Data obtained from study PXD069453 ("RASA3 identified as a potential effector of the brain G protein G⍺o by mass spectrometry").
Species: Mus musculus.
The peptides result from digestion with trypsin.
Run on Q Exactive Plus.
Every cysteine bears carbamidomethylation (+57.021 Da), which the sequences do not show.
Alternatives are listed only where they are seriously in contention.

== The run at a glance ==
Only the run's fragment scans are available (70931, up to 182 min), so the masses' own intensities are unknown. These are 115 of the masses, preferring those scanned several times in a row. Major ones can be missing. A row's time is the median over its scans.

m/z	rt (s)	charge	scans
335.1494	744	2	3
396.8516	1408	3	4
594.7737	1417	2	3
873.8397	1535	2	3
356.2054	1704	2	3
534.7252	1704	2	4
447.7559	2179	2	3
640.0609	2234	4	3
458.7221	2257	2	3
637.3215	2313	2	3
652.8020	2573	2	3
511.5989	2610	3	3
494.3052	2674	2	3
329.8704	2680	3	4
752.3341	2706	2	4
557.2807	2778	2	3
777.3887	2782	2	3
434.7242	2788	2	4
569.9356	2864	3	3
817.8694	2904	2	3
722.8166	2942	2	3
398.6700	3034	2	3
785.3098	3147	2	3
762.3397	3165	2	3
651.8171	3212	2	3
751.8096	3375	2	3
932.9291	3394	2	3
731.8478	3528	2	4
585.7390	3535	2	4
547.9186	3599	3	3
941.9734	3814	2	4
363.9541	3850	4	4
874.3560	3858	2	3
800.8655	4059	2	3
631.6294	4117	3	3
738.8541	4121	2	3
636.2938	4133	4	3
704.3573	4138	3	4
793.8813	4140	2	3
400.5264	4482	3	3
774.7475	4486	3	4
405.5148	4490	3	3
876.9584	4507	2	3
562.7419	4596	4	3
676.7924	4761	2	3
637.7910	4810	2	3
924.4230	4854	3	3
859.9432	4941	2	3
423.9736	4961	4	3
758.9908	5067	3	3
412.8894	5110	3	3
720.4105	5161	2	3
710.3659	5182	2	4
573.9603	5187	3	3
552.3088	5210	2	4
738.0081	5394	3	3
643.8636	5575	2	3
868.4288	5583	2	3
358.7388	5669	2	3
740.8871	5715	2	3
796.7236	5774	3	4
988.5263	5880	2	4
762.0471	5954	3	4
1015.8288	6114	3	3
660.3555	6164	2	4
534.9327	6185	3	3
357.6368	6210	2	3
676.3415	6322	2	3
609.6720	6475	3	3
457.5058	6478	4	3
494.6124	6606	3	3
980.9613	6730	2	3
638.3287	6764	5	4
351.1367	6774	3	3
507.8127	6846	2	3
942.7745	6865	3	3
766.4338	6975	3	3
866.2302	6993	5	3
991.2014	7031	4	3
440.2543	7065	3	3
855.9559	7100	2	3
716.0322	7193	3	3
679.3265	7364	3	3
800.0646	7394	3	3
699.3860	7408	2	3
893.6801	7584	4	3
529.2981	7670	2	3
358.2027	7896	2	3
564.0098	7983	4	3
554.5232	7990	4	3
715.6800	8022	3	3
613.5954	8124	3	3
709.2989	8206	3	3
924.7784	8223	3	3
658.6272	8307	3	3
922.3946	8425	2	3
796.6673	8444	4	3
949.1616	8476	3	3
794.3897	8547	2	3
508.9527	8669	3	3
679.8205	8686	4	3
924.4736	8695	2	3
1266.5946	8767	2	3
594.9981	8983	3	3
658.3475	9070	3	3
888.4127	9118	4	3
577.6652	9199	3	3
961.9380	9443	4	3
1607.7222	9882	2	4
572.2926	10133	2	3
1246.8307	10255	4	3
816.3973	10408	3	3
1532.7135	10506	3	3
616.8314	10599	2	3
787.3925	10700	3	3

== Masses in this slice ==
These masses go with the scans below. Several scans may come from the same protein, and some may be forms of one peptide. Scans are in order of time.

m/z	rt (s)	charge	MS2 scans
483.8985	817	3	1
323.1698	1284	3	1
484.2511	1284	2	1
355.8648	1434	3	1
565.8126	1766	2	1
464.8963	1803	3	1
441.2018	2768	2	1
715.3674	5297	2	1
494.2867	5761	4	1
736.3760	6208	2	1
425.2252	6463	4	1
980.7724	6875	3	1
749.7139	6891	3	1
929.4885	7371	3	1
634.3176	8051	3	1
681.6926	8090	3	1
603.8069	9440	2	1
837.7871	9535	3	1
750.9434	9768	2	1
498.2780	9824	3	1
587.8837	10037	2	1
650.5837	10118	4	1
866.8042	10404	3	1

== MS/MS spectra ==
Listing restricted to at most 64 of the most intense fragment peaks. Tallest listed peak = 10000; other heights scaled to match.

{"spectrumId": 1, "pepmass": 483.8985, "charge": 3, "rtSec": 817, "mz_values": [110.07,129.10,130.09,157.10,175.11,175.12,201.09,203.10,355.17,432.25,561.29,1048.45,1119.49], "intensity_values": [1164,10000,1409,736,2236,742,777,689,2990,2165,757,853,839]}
Putative peptide: TTKAEDENEKER
Reliability: confident, 99%
Source protein: Proteasome adapter and scaffold protein ECM29 (Ecpas, Q6PDI5)
Assignments: 175.12 y1, 432.25 y3, 561.29 y4, 1048.45 y8, 1119.49 y9, 203.10 b2, 157.10 b3-H2O²⁺, 175.11 a2

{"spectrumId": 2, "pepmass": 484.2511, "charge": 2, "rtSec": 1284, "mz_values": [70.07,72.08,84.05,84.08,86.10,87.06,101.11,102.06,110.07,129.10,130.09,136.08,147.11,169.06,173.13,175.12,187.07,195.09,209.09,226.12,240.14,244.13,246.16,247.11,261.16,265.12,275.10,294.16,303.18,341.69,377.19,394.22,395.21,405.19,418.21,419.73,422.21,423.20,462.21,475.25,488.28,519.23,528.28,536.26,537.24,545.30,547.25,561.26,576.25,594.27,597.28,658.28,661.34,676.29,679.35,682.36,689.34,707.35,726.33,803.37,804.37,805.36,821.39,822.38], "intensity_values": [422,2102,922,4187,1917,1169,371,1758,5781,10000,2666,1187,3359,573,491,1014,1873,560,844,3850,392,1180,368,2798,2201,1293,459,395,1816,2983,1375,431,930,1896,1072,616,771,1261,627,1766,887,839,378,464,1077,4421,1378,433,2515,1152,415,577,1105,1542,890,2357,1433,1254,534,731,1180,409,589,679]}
Putative peptide: EGVHGGGLNK
Reliability: confident, 99%
Source protein: Profilin-2 (Pfn2, Q9JJV2)
Assignments: 147.11 y1, 261.16 y2, 488.28 y5, 545.30 y6, 682.36 y7, 341.69 y7²⁺, 419.73 y9²⁺, 187.07 b2, 423.20 b4, 537.24 b6, 594.27 b7, 707.35 b8, 821.39 b9, 129.10 y1-H2O, 130.09 y1-NH3, 244.13 y2-NH3, 528.28 y6-NH3, 169.06 b2-H2O, 405.19 b4-H2O, 462.21 b5-H2O, 519.23 b6-H2O, 576.25 b7-H2O, 689.34 b8-H2O, 803.37 b9-H2O, 804.37 b9-NH3, 102.06 a1, 395.21 a4, 679.35 a8, 475.25 precursor-H2O²⁺, 195.09 int HG, 294.16 int GVH, 72.08 imm(V), 84.05 imm(E-H2O), 84.08 imm(K-NH3), 86.10 imm(L/I), 87.06 imm(N), 101.11 imm(K), 110.07 imm(H)

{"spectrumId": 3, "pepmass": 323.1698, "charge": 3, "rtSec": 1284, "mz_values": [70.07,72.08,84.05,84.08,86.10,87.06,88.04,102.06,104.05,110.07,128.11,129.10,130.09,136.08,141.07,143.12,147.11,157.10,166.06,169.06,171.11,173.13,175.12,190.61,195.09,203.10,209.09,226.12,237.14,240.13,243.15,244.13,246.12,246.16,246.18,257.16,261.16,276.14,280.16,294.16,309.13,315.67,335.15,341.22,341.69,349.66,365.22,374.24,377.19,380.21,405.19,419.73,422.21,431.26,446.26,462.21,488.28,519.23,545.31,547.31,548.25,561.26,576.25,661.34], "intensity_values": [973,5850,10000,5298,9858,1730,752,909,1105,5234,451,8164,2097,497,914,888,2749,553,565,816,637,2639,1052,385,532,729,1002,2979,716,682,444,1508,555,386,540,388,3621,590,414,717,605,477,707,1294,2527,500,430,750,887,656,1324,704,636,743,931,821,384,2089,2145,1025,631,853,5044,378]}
Same neutral mass as scan 2, in a different charge state and at about the same time. Recurring here: that scan's y1, y2, y5, y6, y7²⁺ and y9²⁺.
Putative peptide: EGVHGGGLNK
Reliability: confident, 99%
Source protein: Profilin-2 (Pfn2, Q9JJV2)
Assignments: 147.11 y1, 261.16 y2, 374.24 y3, 431.26 y4, 488.28 y5, 545.31 y6, 341.69 y7²⁺, 419.73 y9²⁺, 129.10 y1-H2O, 130.09 y1-NH3, 243.15 y2-H2O, 244.13 y2-NH3, 169.06 b2-H2O, 405.19 b4-H2O, 203.10 b4-H2O²⁺, 462.21 b5-H2O, 519.23 b6-H2O, 576.25 b7-H2O, 102.06 a1, 143.12 int GL-CO, 157.10 int GV, 171.11 int GL, 195.09 int HG, 237.14 int VH, 294.16 int GVH, 309.13 int HGGG, 72.08 imm(V), 84.05 imm(E-H2O), 84.08 imm(K-NH3), 86.10 imm(L/I), 87.06 imm(N), 110.07 imm(H)

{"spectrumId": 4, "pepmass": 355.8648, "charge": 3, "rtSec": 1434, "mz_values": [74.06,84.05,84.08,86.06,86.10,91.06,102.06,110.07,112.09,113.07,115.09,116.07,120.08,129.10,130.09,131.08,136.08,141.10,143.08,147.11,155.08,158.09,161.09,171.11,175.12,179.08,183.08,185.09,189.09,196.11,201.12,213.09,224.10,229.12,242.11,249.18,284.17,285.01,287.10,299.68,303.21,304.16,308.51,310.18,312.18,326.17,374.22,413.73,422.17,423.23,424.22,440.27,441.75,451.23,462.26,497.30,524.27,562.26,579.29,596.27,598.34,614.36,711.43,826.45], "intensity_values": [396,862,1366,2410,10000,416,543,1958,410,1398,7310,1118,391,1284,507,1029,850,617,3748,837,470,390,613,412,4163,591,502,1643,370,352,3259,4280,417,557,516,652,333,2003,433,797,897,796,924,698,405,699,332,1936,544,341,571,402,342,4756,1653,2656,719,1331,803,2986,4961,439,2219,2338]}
Putative peptide: AAPDITGHKR
Reliability: confident, 99%
Source protein: Neuroplastin (Nptn, P97300)
Assignments: 175.12 y1, 303.21 y2, 440.27 y3, 497.30 y4, 598.34 y5, 299.68 y5²⁺, 711.43 y6, 826.45 y7, 413.73 y7²⁺, 462.26 y8²⁺, 308.51 y8³⁺, 143.08 b2, 158.09 y1-NH3, 115.09 a2, 185.09 int PD-CO, 201.12 int DI-CO, 213.09 int PD, 229.12 int DI, 326.17 int PDI, 74.06 imm(T), 84.08 imm(K-NH3), 86.10 imm(L/I), 110.07 imm(H), 112.09 imm(R-NH3)

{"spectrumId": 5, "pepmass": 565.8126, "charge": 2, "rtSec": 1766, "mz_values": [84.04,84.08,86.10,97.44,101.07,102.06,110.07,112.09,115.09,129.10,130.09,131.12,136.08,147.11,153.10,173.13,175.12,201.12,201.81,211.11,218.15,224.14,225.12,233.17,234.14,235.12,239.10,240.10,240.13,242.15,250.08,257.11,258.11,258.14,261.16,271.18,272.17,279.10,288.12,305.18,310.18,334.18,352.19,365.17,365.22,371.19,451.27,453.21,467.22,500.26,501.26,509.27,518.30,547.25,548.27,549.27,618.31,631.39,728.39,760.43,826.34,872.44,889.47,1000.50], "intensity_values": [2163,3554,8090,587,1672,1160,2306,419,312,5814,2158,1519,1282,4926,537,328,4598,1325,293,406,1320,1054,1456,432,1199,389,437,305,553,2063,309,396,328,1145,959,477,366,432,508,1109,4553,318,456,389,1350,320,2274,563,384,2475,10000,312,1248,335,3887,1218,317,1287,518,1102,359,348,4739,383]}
Putative peptide: IQEEISQKR
Reliability: confident, 99%
Source protein: Palmdelphin (Palmd, Q9JHU2)
Assignments: 175.12 y1, 518.30 y4, 631.39 y5, 760.43 y6, 889.47 y7, 509.27 y8²⁺, 242.15 b2, 371.19 b3, 872.44 y7-NH3, 1000.50 y8-NH3, 500.26 y8-H2O²⁺, 224.14 b2-H2O, 225.12 b2-NH3, 84.04 imm(E-H2O), 84.08 imm(K-NH3), 86.10 imm(L/I), 101.07 imm(Q), 102.06 imm(E), 112.09 imm(R-NH3)

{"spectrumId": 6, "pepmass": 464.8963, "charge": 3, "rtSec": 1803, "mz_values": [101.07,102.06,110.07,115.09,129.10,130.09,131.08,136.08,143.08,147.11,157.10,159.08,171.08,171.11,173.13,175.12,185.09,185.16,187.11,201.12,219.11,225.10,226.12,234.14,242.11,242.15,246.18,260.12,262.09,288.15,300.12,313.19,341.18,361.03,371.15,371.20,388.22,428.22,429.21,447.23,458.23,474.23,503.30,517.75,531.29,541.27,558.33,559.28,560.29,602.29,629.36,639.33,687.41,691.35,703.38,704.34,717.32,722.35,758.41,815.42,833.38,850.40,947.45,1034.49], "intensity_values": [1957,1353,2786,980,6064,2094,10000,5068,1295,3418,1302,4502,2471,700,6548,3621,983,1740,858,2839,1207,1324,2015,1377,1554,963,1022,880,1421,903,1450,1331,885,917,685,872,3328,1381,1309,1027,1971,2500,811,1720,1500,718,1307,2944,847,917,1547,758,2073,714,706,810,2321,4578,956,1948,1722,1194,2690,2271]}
Putative peptide: SATVSPQYTSHSK
Reliability: confident, 99%
Source protein: Sorbin and SH3 domain containing 1 (Sorbs1, A0A668KL65)
Assignments: 147.11 y1, 234.14 y2, 371.20 y3, 458.23 y4, 559.28 y5, 722.35 y6, 850.40 y7, 947.45 y8, 474.23 y8²⁺, 1034.49 y9, 517.75 y9²⁺, 159.08 b2, 260.12 b3, 129.10 y1-H2O, 130.09 y1-NH3, 704.34 y6-H2O, 833.38 y7-NH3, 242.11 b3-H2O, 341.18 b4-H2O, 428.22 b5-H2O, 131.08 a2, 157.10 int SP-CO, 173.13 int TV-CO, 185.09 int SP, 187.11 int VS, 201.12 int TV, 225.10 int SH, 226.12 int PQ, 288.15 int TVS, 101.07 imm(Q), 110.07 imm(H), 136.08 imm(Y)

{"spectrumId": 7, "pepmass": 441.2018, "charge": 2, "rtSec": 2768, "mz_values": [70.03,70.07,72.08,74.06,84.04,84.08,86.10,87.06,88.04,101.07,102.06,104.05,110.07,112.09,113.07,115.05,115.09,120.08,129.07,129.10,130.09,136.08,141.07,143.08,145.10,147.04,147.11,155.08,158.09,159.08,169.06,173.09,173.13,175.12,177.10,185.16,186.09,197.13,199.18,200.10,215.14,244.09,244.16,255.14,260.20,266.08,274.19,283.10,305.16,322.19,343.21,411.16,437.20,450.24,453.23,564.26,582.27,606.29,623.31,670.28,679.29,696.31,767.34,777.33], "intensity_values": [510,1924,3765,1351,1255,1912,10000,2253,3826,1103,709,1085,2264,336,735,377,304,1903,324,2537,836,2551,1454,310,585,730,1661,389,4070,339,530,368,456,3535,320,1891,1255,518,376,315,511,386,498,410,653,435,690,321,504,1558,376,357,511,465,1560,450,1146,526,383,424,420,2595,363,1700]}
Putative peptide: NANEMFR
Reliability: confident, 99%
Source protein: Cytoplasmic dynein 1 heavy chain 1 (Dync1h1, Q9JHU4)
Assignments: 175.12 y1, 322.19 y2, 453.23 y3, 582.27 y4, 696.31 y5, 767.34 y6, 186.09 b2, 305.16 y2-NH3, 564.26 y4-H2O, 679.29 y5-NH3, 169.06 b2-NH3, 283.10 b3-NH3, 411.16 b4-H2O, 87.06 a1, 158.09 a2, 84.04 imm(E-H2O), 102.06 imm(E), 104.05 imm(M), 112.09 imm(R-NH3), 120.08 imm(F)

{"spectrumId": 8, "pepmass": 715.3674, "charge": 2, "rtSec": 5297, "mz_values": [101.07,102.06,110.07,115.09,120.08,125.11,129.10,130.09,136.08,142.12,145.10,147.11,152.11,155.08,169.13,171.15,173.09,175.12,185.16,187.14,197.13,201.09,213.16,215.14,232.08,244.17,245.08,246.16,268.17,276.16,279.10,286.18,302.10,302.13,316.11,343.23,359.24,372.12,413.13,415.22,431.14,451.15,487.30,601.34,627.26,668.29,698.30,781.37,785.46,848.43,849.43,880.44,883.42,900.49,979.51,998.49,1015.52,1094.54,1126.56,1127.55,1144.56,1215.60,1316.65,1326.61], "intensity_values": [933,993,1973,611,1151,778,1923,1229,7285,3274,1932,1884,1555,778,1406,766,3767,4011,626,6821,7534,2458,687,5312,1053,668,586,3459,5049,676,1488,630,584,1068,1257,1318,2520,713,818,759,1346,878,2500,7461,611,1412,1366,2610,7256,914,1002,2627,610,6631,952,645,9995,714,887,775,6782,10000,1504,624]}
Putative peptide: LTAEDDALNQIAR
Reliability: confident, 99%
Source protein: Leucine rich repeat (in FLII) interacting protein 1 (Lrrfip1, A0A087WNU6)
Assignments: 175.12 y1, 246.16 y2, 359.24 y3, 487.30 y4, 601.34 y5, 785.46 y7, 900.49 y8, 1015.52 y9, 1144.56 y10, 1215.60 y11, 1316.65 y12, 215.14 b2, 286.18 b3, 415.22 b4, 998.49 y9-NH3, 1126.56 y10-H2O, 197.13 b2-H2O, 268.17 b3-H2O, 627.26 b6-H2O, 698.30 b7-H2O, 187.14 a2, 145.10 int TA-CO, 155.08 int TA-H2O, 173.09 int TA, 201.09 int AE, 245.08 int ED, 302.10 int DDA, 302.13 int TAE, 316.11 int AED, 431.14 int AEDD, 101.07 imm(Q), 102.06 imm(E)

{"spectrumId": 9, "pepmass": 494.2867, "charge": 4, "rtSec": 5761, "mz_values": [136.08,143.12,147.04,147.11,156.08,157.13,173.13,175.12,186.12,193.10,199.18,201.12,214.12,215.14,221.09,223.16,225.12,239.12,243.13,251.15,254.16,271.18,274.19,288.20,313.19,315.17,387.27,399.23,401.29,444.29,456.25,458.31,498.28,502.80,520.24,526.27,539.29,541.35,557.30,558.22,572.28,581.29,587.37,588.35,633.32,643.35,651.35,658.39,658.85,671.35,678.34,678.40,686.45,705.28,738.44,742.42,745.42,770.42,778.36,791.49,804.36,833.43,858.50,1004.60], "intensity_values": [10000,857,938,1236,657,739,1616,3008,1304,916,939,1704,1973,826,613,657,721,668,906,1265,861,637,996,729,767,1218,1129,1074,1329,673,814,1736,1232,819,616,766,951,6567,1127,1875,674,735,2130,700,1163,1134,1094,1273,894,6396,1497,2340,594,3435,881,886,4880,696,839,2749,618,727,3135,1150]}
Putative peptide: RLEGTNVTVNVLHPGIVR
Reliability: confident, 99%
Source protein: Retinol dehydrogenase 14 (Rdh14, Q9ERI6)
Assignments: 175.12 y1, 274.19 y2, 387.27 y3, 444.29 y4, 541.35 y5, 271.18 y5²⁺, 678.40 y6, 791.49 y7, 1004.60 y9, 502.80 y9²⁺, 399.23 b3, 456.25 b4, 557.30 b5, 671.35 b6, 770.42 b7, 539.29 b5-H2O, 643.35 a6, 742.42 a7, 313.19 int VNV, 315.17 int TNV

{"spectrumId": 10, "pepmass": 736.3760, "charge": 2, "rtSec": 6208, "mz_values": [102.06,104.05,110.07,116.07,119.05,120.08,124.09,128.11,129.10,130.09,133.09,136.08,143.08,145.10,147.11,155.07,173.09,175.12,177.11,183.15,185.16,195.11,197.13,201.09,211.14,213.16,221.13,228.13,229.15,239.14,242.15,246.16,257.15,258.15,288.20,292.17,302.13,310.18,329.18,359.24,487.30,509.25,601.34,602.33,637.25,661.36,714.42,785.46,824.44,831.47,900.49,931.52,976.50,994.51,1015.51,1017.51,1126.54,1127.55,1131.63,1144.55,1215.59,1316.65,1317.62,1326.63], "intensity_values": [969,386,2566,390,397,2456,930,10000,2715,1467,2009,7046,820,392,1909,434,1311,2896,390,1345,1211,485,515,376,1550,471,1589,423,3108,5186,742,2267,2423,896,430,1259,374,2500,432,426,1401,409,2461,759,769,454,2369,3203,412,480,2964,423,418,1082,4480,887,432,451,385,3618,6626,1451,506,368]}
Relative to scan 8, the neutral mass is about 42.02 Da heavier. Shared peaks include that scan's y4, y5, y7, y8, y9, y10, y11 and y12. Moved by the same mass: scan 8's b2 to 257.15.
Putative peptide: [+42.0106]-LTAEDDALNQIAR
Reliability: probable, 85%
Source protein: Leucine rich repeat (in FLII) interacting protein 1 (Lrrfip1, A0A087WNU6)
Assignments: 175.12 y1, 246.16 y2, 359.24 y3, 487.30 y4, 601.34 y5, 714.42 y6, 785.46 y7, 900.49 y8, 1015.51 y9, 1144.55 y10, 1215.59 y11, 1316.65 y12, 257.15 b2, 1126.54 y10-H2O, 239.14 b2-H2O, 310.18 b3-H2O, 128.11 a1, 229.15 a2, 145.10 int TA-CO, 173.09 int TA, 201.09 int AE, 228.13 int LN, 242.15 int QI, 302.13 int TAE, 102.06 imm(E), 1127.55 y10-H2O isotope

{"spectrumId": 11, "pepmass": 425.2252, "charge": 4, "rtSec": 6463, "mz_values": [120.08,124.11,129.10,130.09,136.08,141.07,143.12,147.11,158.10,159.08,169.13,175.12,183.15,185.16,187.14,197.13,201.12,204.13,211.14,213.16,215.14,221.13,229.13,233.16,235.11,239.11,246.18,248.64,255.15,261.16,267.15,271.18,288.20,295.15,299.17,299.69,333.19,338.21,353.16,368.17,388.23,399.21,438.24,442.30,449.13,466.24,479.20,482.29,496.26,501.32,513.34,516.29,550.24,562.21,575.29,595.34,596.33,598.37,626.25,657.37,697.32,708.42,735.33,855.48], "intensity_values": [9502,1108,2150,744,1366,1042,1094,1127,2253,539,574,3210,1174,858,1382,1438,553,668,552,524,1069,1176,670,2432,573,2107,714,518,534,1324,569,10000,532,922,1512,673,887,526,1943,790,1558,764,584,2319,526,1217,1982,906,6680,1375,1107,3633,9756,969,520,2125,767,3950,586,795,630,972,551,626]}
Putative peptide: THNIETFFIVPSHR
Reliability: confident, 99%
Source protein: Adenylate cyclase type 1 (Adcy1, O88444)
Assignments: 175.12 y1, 399.21 y3, 496.26 y4, 248.64 y4²⁺, 708.42 y6, 855.48 y7, 239.11 b2, 353.16 b3, 466.24 b4, 295.15 y2-NH3, 120.08 imm(F)

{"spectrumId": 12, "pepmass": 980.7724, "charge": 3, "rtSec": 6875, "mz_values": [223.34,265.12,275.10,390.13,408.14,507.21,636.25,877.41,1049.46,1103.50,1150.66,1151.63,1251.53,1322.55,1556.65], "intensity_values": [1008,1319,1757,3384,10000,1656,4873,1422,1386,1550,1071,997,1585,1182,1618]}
Putative peptide: unknown

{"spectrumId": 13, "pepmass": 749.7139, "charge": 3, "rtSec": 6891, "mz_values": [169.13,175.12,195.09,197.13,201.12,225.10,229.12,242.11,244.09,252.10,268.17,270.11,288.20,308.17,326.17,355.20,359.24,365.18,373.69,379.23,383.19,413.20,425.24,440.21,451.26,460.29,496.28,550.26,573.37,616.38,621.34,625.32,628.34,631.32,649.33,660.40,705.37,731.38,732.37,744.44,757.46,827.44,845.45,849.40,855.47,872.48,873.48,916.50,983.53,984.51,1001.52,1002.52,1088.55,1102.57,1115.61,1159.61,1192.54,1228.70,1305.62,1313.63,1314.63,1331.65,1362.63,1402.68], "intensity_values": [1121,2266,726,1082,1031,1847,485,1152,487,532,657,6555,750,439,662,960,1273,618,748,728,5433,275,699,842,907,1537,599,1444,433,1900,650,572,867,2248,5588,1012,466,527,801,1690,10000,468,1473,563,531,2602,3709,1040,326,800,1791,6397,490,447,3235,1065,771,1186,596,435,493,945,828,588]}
Putative peptide: HSPLDVPVAGDGTEDPSLTALR
Reliability: confident, 99%
Source protein: Palmdelphin (Palmd, Q9JHU2)
Assignments: 175.12 y1, 288.20 y2, 359.24 y3, 460.29 y4, 573.37 y5, 660.40 y6, 757.46 y7, 379.23 y7²⁺, 872.48 y8, 1001.52 y9, 1102.57 y10, 1159.61 y11, 1331.65 y13, 1402.68 y14, 225.10 b2, 550.26 b5, 649.33 b6, 373.69 b7²⁺, 845.45 b8, 916.50 b9, 1088.55 b11, 855.47 y8-NH3, 984.51 y9-NH3, 1313.63 y13-H2O, 1314.63 y13-NH3, 631.32 b6-H2O, 827.44 b8-H2O, 621.34 a6, 169.13 int VP-CO, 197.13 int VP, 201.12 int SL, 229.12 int LD, 244.09 int AGD, 268.17 int PVA, 326.17 int PLD, 413.20 int SPLD, 425.24 int PLDV, 440.21 int PVAGD

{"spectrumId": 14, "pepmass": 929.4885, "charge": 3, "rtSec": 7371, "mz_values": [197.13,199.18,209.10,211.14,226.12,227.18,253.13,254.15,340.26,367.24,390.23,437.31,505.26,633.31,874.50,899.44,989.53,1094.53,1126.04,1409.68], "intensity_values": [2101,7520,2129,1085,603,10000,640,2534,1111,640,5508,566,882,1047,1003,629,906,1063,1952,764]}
Putative peptide: LILPVGPAGGNQM[+15.9949]LEQYDKLQDGSVK
Reliability: probable, 90%
Source protein: Protein-L-isoaspartate(D-aspartate) O-methyltransferase (Pcmt1, P23506)
Assignments: 390.23 y4, 505.26 y5, 633.31 y6, 874.50 y8, 989.53 y9, 1409.68 y12, 899.44 y15²⁺, 1126.04 y21²⁺, 227.18 b2, 340.26 b3, 437.31 b4, 199.18 a2, 197.13 int PV, 211.14 int LP, 226.12 int GPA, 254.15 int PVG, 367.24 int LPVG

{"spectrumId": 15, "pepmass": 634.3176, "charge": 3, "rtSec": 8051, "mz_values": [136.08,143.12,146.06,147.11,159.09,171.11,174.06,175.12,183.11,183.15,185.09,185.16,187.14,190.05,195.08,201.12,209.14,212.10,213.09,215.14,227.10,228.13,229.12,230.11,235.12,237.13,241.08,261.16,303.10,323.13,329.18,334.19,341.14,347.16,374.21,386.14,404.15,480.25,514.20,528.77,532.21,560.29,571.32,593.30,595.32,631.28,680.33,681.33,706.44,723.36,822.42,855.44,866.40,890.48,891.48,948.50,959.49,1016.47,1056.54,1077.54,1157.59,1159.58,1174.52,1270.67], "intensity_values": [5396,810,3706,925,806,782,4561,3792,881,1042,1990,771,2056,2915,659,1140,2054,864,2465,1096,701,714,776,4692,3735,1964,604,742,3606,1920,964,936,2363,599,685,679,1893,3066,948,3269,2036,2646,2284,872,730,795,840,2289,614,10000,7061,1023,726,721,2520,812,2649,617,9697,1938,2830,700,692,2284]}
Putative peptide: [+42.0106]-METQVLTPHVYWAQR
Reliability: confident, 99%
Source protein: Very-long-chain (3R)-3-hydroxyacyl-CoA dehydratase 3 (Hacd3, Q8K2C9)
Assignments: 175.12 y1, 374.21 y3, 560.29 y4, 723.36 y5, 822.42 y6, 959.49 y7, 480.25 y7²⁺, 1056.54 y8, 528.77 y8²⁺, 1157.59 y9, 1270.67 y10, 174.06 b1, 303.10 b2, 404.15 b3, 532.21 b4, 631.28 b5, 855.44 y14-H2O²⁺, 386.14 b3-H2O, 514.20 b4-H2O, 146.06 a1, 187.14 int LT-CO, 209.14 int HV-CO, 212.10 int TQ-H2O, 215.14 int LT, 228.13 int QV, 230.11 int TQ, 235.12 int PH, 237.13 int HV, 329.18 int TQV, 334.19 int PHV, 136.08 imm(Y), 159.09 imm(W)

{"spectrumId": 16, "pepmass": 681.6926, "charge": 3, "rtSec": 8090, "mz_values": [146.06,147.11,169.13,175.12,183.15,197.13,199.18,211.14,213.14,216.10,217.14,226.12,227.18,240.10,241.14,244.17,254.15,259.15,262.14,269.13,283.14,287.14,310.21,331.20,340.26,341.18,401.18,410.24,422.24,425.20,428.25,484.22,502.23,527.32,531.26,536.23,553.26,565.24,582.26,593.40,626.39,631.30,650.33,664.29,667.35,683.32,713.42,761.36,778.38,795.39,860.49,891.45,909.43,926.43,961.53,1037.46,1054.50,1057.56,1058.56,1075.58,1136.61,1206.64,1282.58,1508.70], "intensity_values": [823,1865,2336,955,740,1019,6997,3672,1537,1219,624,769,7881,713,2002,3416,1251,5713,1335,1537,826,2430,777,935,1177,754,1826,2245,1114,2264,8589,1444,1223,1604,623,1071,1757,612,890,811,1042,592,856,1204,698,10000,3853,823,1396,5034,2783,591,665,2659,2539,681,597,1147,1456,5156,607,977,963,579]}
Putative peptide: LILPVGPAGGNQMLEQYDK
Reliability: confident, 99%
Source protein: Protein-L-isoaspartate(D-aspartate) O-methyltransferase (Pcmt1, P23506)
Assignments: 147.11 y1, 262.14 y2, 425.20 y3, 553.26 y4, 795.39 y6, 926.43 y7, 1054.50 y8, 1282.58 y11, 227.18 b2, 340.26 b3, 593.40 b6, 664.29 y5-H2O, 1037.46 y8-NH3, 199.18 a2, 226.12 int GPA, 254.15 int PVG, 283.14 int GPAG, 310.21 int LPV, 422.24 int PVGPA, 502.23 int QMLE

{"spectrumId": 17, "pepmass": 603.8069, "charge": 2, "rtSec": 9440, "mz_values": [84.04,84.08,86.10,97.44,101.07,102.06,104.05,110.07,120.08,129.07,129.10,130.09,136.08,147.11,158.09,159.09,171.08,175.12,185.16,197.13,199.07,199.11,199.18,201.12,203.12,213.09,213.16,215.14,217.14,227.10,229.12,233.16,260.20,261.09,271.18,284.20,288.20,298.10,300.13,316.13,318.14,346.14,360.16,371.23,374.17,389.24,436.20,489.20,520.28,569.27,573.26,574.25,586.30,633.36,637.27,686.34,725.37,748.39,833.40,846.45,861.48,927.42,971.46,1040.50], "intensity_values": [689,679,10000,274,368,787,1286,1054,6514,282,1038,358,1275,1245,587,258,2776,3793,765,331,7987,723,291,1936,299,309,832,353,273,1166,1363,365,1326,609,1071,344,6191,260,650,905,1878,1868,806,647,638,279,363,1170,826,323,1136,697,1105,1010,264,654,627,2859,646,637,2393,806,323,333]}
Putative peptide: [+26.0157]-DGFIDLMELK
Reliability: probable, 85%
Source protein: EF-hand domain-containing protein D2 (Efhd2, Q9D8Y0) (or a close relative)
Assignments: 147.11 y1, 260.20 y2, 389.24 y3, 520.28 y4, 633.36 y5, 748.39 y6, 861.48 y7, 199.07 b2, 346.14 b3, 574.25 b5, 129.10 y1-H2O, 130.09 y1-NH3, 371.23 y3-H2O, 171.08 a2, 318.14 a3, 201.12 int ID-CO, 229.12 int ID, 261.09 int ME, 360.16 int DLM, 374.17 int LME, 489.20 int DLME, 84.04 imm(E-H2O), 84.08 imm(K-NH3), 86.10 imm(L/I), 102.06 imm(E), 104.05 imm(M), 120.08 imm(F)

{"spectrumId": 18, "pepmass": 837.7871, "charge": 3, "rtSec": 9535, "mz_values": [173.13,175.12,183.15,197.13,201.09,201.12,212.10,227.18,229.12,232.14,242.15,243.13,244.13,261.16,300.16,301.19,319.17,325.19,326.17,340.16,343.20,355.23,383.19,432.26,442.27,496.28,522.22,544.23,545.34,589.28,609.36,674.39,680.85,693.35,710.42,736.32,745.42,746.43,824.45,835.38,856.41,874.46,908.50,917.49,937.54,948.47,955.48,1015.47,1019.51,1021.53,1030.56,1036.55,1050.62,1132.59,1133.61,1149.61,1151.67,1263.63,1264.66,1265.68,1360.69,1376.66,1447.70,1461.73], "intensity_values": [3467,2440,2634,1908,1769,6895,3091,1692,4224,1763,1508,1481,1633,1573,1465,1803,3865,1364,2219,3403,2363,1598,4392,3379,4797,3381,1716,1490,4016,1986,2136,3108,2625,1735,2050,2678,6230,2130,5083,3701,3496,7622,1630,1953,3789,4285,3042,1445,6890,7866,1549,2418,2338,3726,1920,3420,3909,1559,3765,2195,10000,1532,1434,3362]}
Putative peptide: DKVVPVADIITPNQFEAELLSGR
Reliability: confident, 99%
Source protein: Pyridoxal kinase (Pdxk, Q8K183)
Assignments: 175.12 y1, 232.14 y2, 319.17 y3, 432.26 y4, 545.34 y5, 674.39 y6, 745.42 y7, 874.46 y8, 1021.53 y9, 1149.61 y10, 1263.63 y11, 1360.69 y12, 680.85 y12²⁺, 1461.73 y13, 244.13 b2, 343.20 b3, 442.27 b4, 824.45 b8, 937.54 b9, 1050.62 b10, 1151.67 b11, 325.19 b3-H2O, 326.17 b3-NH3, 261.16 b5-H2O²⁺, 173.13 int LS-CO, 197.13 int VP, 201.09 int EA, 201.12 int LS, 212.10 int PN, 227.18 int II, 243.13 int EL, 340.16 int PNQ, 383.19 int PVAD, 496.28 int PVADI, 609.36 int PVADII
Probable second peptide in the scan: DLADELALVDVMEDK/2 at m/z 838.41, with 229.12 b2, 300.16 b3, 522.22 y4, 544.23 b5, 736.32 y6, 835.38 y7, 948.47 y8, 1019.51 y9, 1132.59 y10, 1376.66 y12, 1447.70 y13

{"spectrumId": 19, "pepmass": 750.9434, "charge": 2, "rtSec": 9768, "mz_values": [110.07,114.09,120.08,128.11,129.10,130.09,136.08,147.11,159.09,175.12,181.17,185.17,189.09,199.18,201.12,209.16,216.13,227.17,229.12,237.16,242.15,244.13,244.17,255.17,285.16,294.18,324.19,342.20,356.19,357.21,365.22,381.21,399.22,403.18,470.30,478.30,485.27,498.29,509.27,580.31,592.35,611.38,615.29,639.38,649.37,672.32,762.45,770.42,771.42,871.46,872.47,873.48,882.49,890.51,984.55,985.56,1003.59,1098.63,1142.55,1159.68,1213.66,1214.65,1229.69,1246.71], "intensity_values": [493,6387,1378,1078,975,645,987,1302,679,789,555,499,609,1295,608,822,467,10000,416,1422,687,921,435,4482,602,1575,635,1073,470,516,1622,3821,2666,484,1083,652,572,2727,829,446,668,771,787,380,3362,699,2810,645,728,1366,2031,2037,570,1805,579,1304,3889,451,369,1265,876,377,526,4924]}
Putative peptide: no confident match

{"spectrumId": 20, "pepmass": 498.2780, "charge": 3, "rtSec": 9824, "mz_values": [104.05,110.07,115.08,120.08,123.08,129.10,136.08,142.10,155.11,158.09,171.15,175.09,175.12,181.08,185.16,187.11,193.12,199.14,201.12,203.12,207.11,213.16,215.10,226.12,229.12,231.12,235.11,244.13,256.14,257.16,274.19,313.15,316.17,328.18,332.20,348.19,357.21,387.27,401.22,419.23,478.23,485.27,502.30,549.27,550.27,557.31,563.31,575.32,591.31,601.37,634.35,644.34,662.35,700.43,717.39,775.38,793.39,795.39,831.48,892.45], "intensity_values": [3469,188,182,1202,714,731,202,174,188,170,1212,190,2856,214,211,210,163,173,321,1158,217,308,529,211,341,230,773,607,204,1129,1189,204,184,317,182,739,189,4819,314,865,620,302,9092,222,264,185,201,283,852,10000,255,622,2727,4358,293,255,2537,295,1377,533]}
Putative peptide: DKSFLAMVVDIVR
Reliability: confident, 99%
Source protein: Pyridoxal kinase (Pdxk, Q8K183)
Assignments: 175.12 y1, 274.19 y2, 387.27 y3, 502.30 y4, 601.37 y5, 700.43 y6, 831.48 y7, 244.13 b2, 478.23 b4, 591.31 b5, 662.35 b6, 793.39 b7, 892.45 b8, 158.09 y1-NH3, 257.16 y2-NH3, 485.27 y4-NH3, 226.12 b2-H2O, 313.15 b3-H2O, 644.34 b6-H2O, 775.38 b7-H2O, 563.31 a5, 634.35 a6, 171.15 int VV-CO, 185.16 int IV-CO, 187.11 int VD-CO, 199.14 int VV, 201.12 int DI-CO, 203.12 int MV-CO, 207.11 int SF-CO, 213.16 int IV, 215.10 int VD, 229.12 int DI, 231.12 int MV, 235.11 int SF, 316.17 int LAM, 328.18 int VDI, 348.19 int SFL, 401.22 int AMVV, 419.23 int SFLA, 104.05 imm(M), 120.08 imm(F)

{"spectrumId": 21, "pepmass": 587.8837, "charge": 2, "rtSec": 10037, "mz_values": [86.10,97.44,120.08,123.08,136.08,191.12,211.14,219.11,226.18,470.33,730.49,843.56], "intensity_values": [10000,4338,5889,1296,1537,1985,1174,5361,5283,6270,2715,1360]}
Putative peptide: FALLFLPIIK
Reliability: probable, 90%
Source protein: Protein dispatched homolog 2 (Disp2, Q8CIP5)
Assignments: 470.33 y4, 730.49 y6, 843.56 y7, 219.11 b2, 191.12 a2, 211.14 int LP, 86.10 imm(L/I), 120.08 imm(F)

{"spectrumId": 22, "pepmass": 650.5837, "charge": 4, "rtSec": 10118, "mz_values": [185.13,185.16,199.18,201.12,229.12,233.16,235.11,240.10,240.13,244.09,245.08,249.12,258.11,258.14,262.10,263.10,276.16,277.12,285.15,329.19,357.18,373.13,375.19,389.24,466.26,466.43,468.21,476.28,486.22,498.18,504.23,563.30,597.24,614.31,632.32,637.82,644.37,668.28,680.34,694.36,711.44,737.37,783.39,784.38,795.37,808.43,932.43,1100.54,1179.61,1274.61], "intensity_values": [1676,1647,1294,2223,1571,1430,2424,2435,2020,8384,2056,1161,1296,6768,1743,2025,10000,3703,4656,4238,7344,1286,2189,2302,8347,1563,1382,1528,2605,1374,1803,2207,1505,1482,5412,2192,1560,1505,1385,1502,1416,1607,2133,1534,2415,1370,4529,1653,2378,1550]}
Putative peptide: GSLDQLDEVAALIAATVHDVDHPGR
Reliability: probable, 90%
Source protein: High affinity cAMP-specific and IBMX-insensitive 3',5'-cyclic phosphodiesterase 8B (Pde8b, E9Q4S1)
Assignments: 329.19 y3, 466.26 y4, 680.34 y6, 795.37 y7, 932.43 y8, 1274.61 y12, 637.82 y12²⁺, 694.36 y13²⁺, 258.14 b3, 614.31 b6, 240.13 b3-H2O, 357.18 int LDQ, 486.22 int QLDE

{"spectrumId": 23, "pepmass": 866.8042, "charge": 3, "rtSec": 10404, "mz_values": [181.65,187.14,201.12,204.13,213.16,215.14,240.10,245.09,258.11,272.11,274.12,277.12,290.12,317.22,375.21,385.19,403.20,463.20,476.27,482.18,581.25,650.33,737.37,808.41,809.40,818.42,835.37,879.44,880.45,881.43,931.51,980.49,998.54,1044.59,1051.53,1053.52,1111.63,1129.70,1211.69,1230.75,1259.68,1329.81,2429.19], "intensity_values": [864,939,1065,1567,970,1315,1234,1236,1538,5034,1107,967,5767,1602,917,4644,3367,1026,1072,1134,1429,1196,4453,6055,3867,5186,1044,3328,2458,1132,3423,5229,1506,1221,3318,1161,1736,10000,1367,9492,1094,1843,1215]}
Putative peptide: LPLTTLAQCLVEGSAILGDDTLLGK
Reliability: probable, 90%
Source protein: Rho GTPase-activating protein 44 (Arhgap44, Q5SSM3)
Assignments: 204.13 y2, 317.22 y3, 818.42 y8, 931.51 y9, 1044.59 y10, 1259.68 y13, 980.49 y19²⁺, 998.54 b9, 1111.63 b10

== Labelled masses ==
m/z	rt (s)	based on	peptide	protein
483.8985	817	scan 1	TTKAEDENEKER	Ecpas
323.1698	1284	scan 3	EGVHGGGLNK	Pfn2
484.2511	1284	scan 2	EGVHGGGLNK	Pfn2
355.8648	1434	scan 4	AAPDITGHKR	Nptn
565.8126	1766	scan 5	IQEEISQKR	Palmd
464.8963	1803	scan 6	SATVSPQYTSHSK	Sorbs1
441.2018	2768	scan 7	NANEMFR	Dync1h1
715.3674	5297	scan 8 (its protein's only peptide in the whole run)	LTAEDDALNQIAR	Lrrfip1 (rests on one peptide)
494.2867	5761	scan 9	RLEGTNVTVNVLHPGIVR	Rdh14
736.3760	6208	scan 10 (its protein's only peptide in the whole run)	[+42.0106]-LTAEDDALNQIAR	Lrrfip1 (rests on one peptide)
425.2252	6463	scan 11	THNIETFFIVPSHR	Adcy1
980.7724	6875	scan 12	unknown	-
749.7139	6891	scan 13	HSPLDVPVAGDGTEDPSLTALR	Palmd
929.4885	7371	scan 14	LILPVGPAGGNQM[+15.9949]LEQYDKLQDGSVK	Pcmt1
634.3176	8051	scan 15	[+42.0106]-METQVLTPHVYWAQR	Hacd3
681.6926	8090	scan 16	LILPVGPAGGNQMLEQYDK	Pcmt1
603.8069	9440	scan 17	[+26.0157]-DGFIDLMELK	Efhd2 (or a close relative)
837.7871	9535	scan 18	DKVVPVADIITPNQFEAELLSGR	Pdxk
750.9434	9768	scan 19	unknown	-
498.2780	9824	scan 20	DKSFLAMVVDIVR	Pdxk
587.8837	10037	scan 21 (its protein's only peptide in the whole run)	FALLFLPIIK	Disp2 (rests on one peptide)
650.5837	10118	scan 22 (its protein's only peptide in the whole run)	GSLDQLDEVAALIAATVHDVDHPGR	Pde8b (rests on one peptide)
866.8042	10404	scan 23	LPLTTLAQCLVEGSAILGDDTLLGK	Arhgap44

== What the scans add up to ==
- Scans 5 and 13: 2 peptides of Palmdelphin (Palmd, Q9JHU2). These scans cover residues 20-28 and 519-540 of its 551 residues.
- Scans 14 and 16: 2 peptides of Protein-L-isoaspartate(D-aspartate) O-methyltransferase (Pcmt1, P23506). These scans cover residues 179-204 of its 227 residues.
- Scans 18 and 20: 2 peptides of Pyridoxal kinase (Pdxk, Q8K183). These scans cover residues 87-99 and 138-160 of its 312 residues.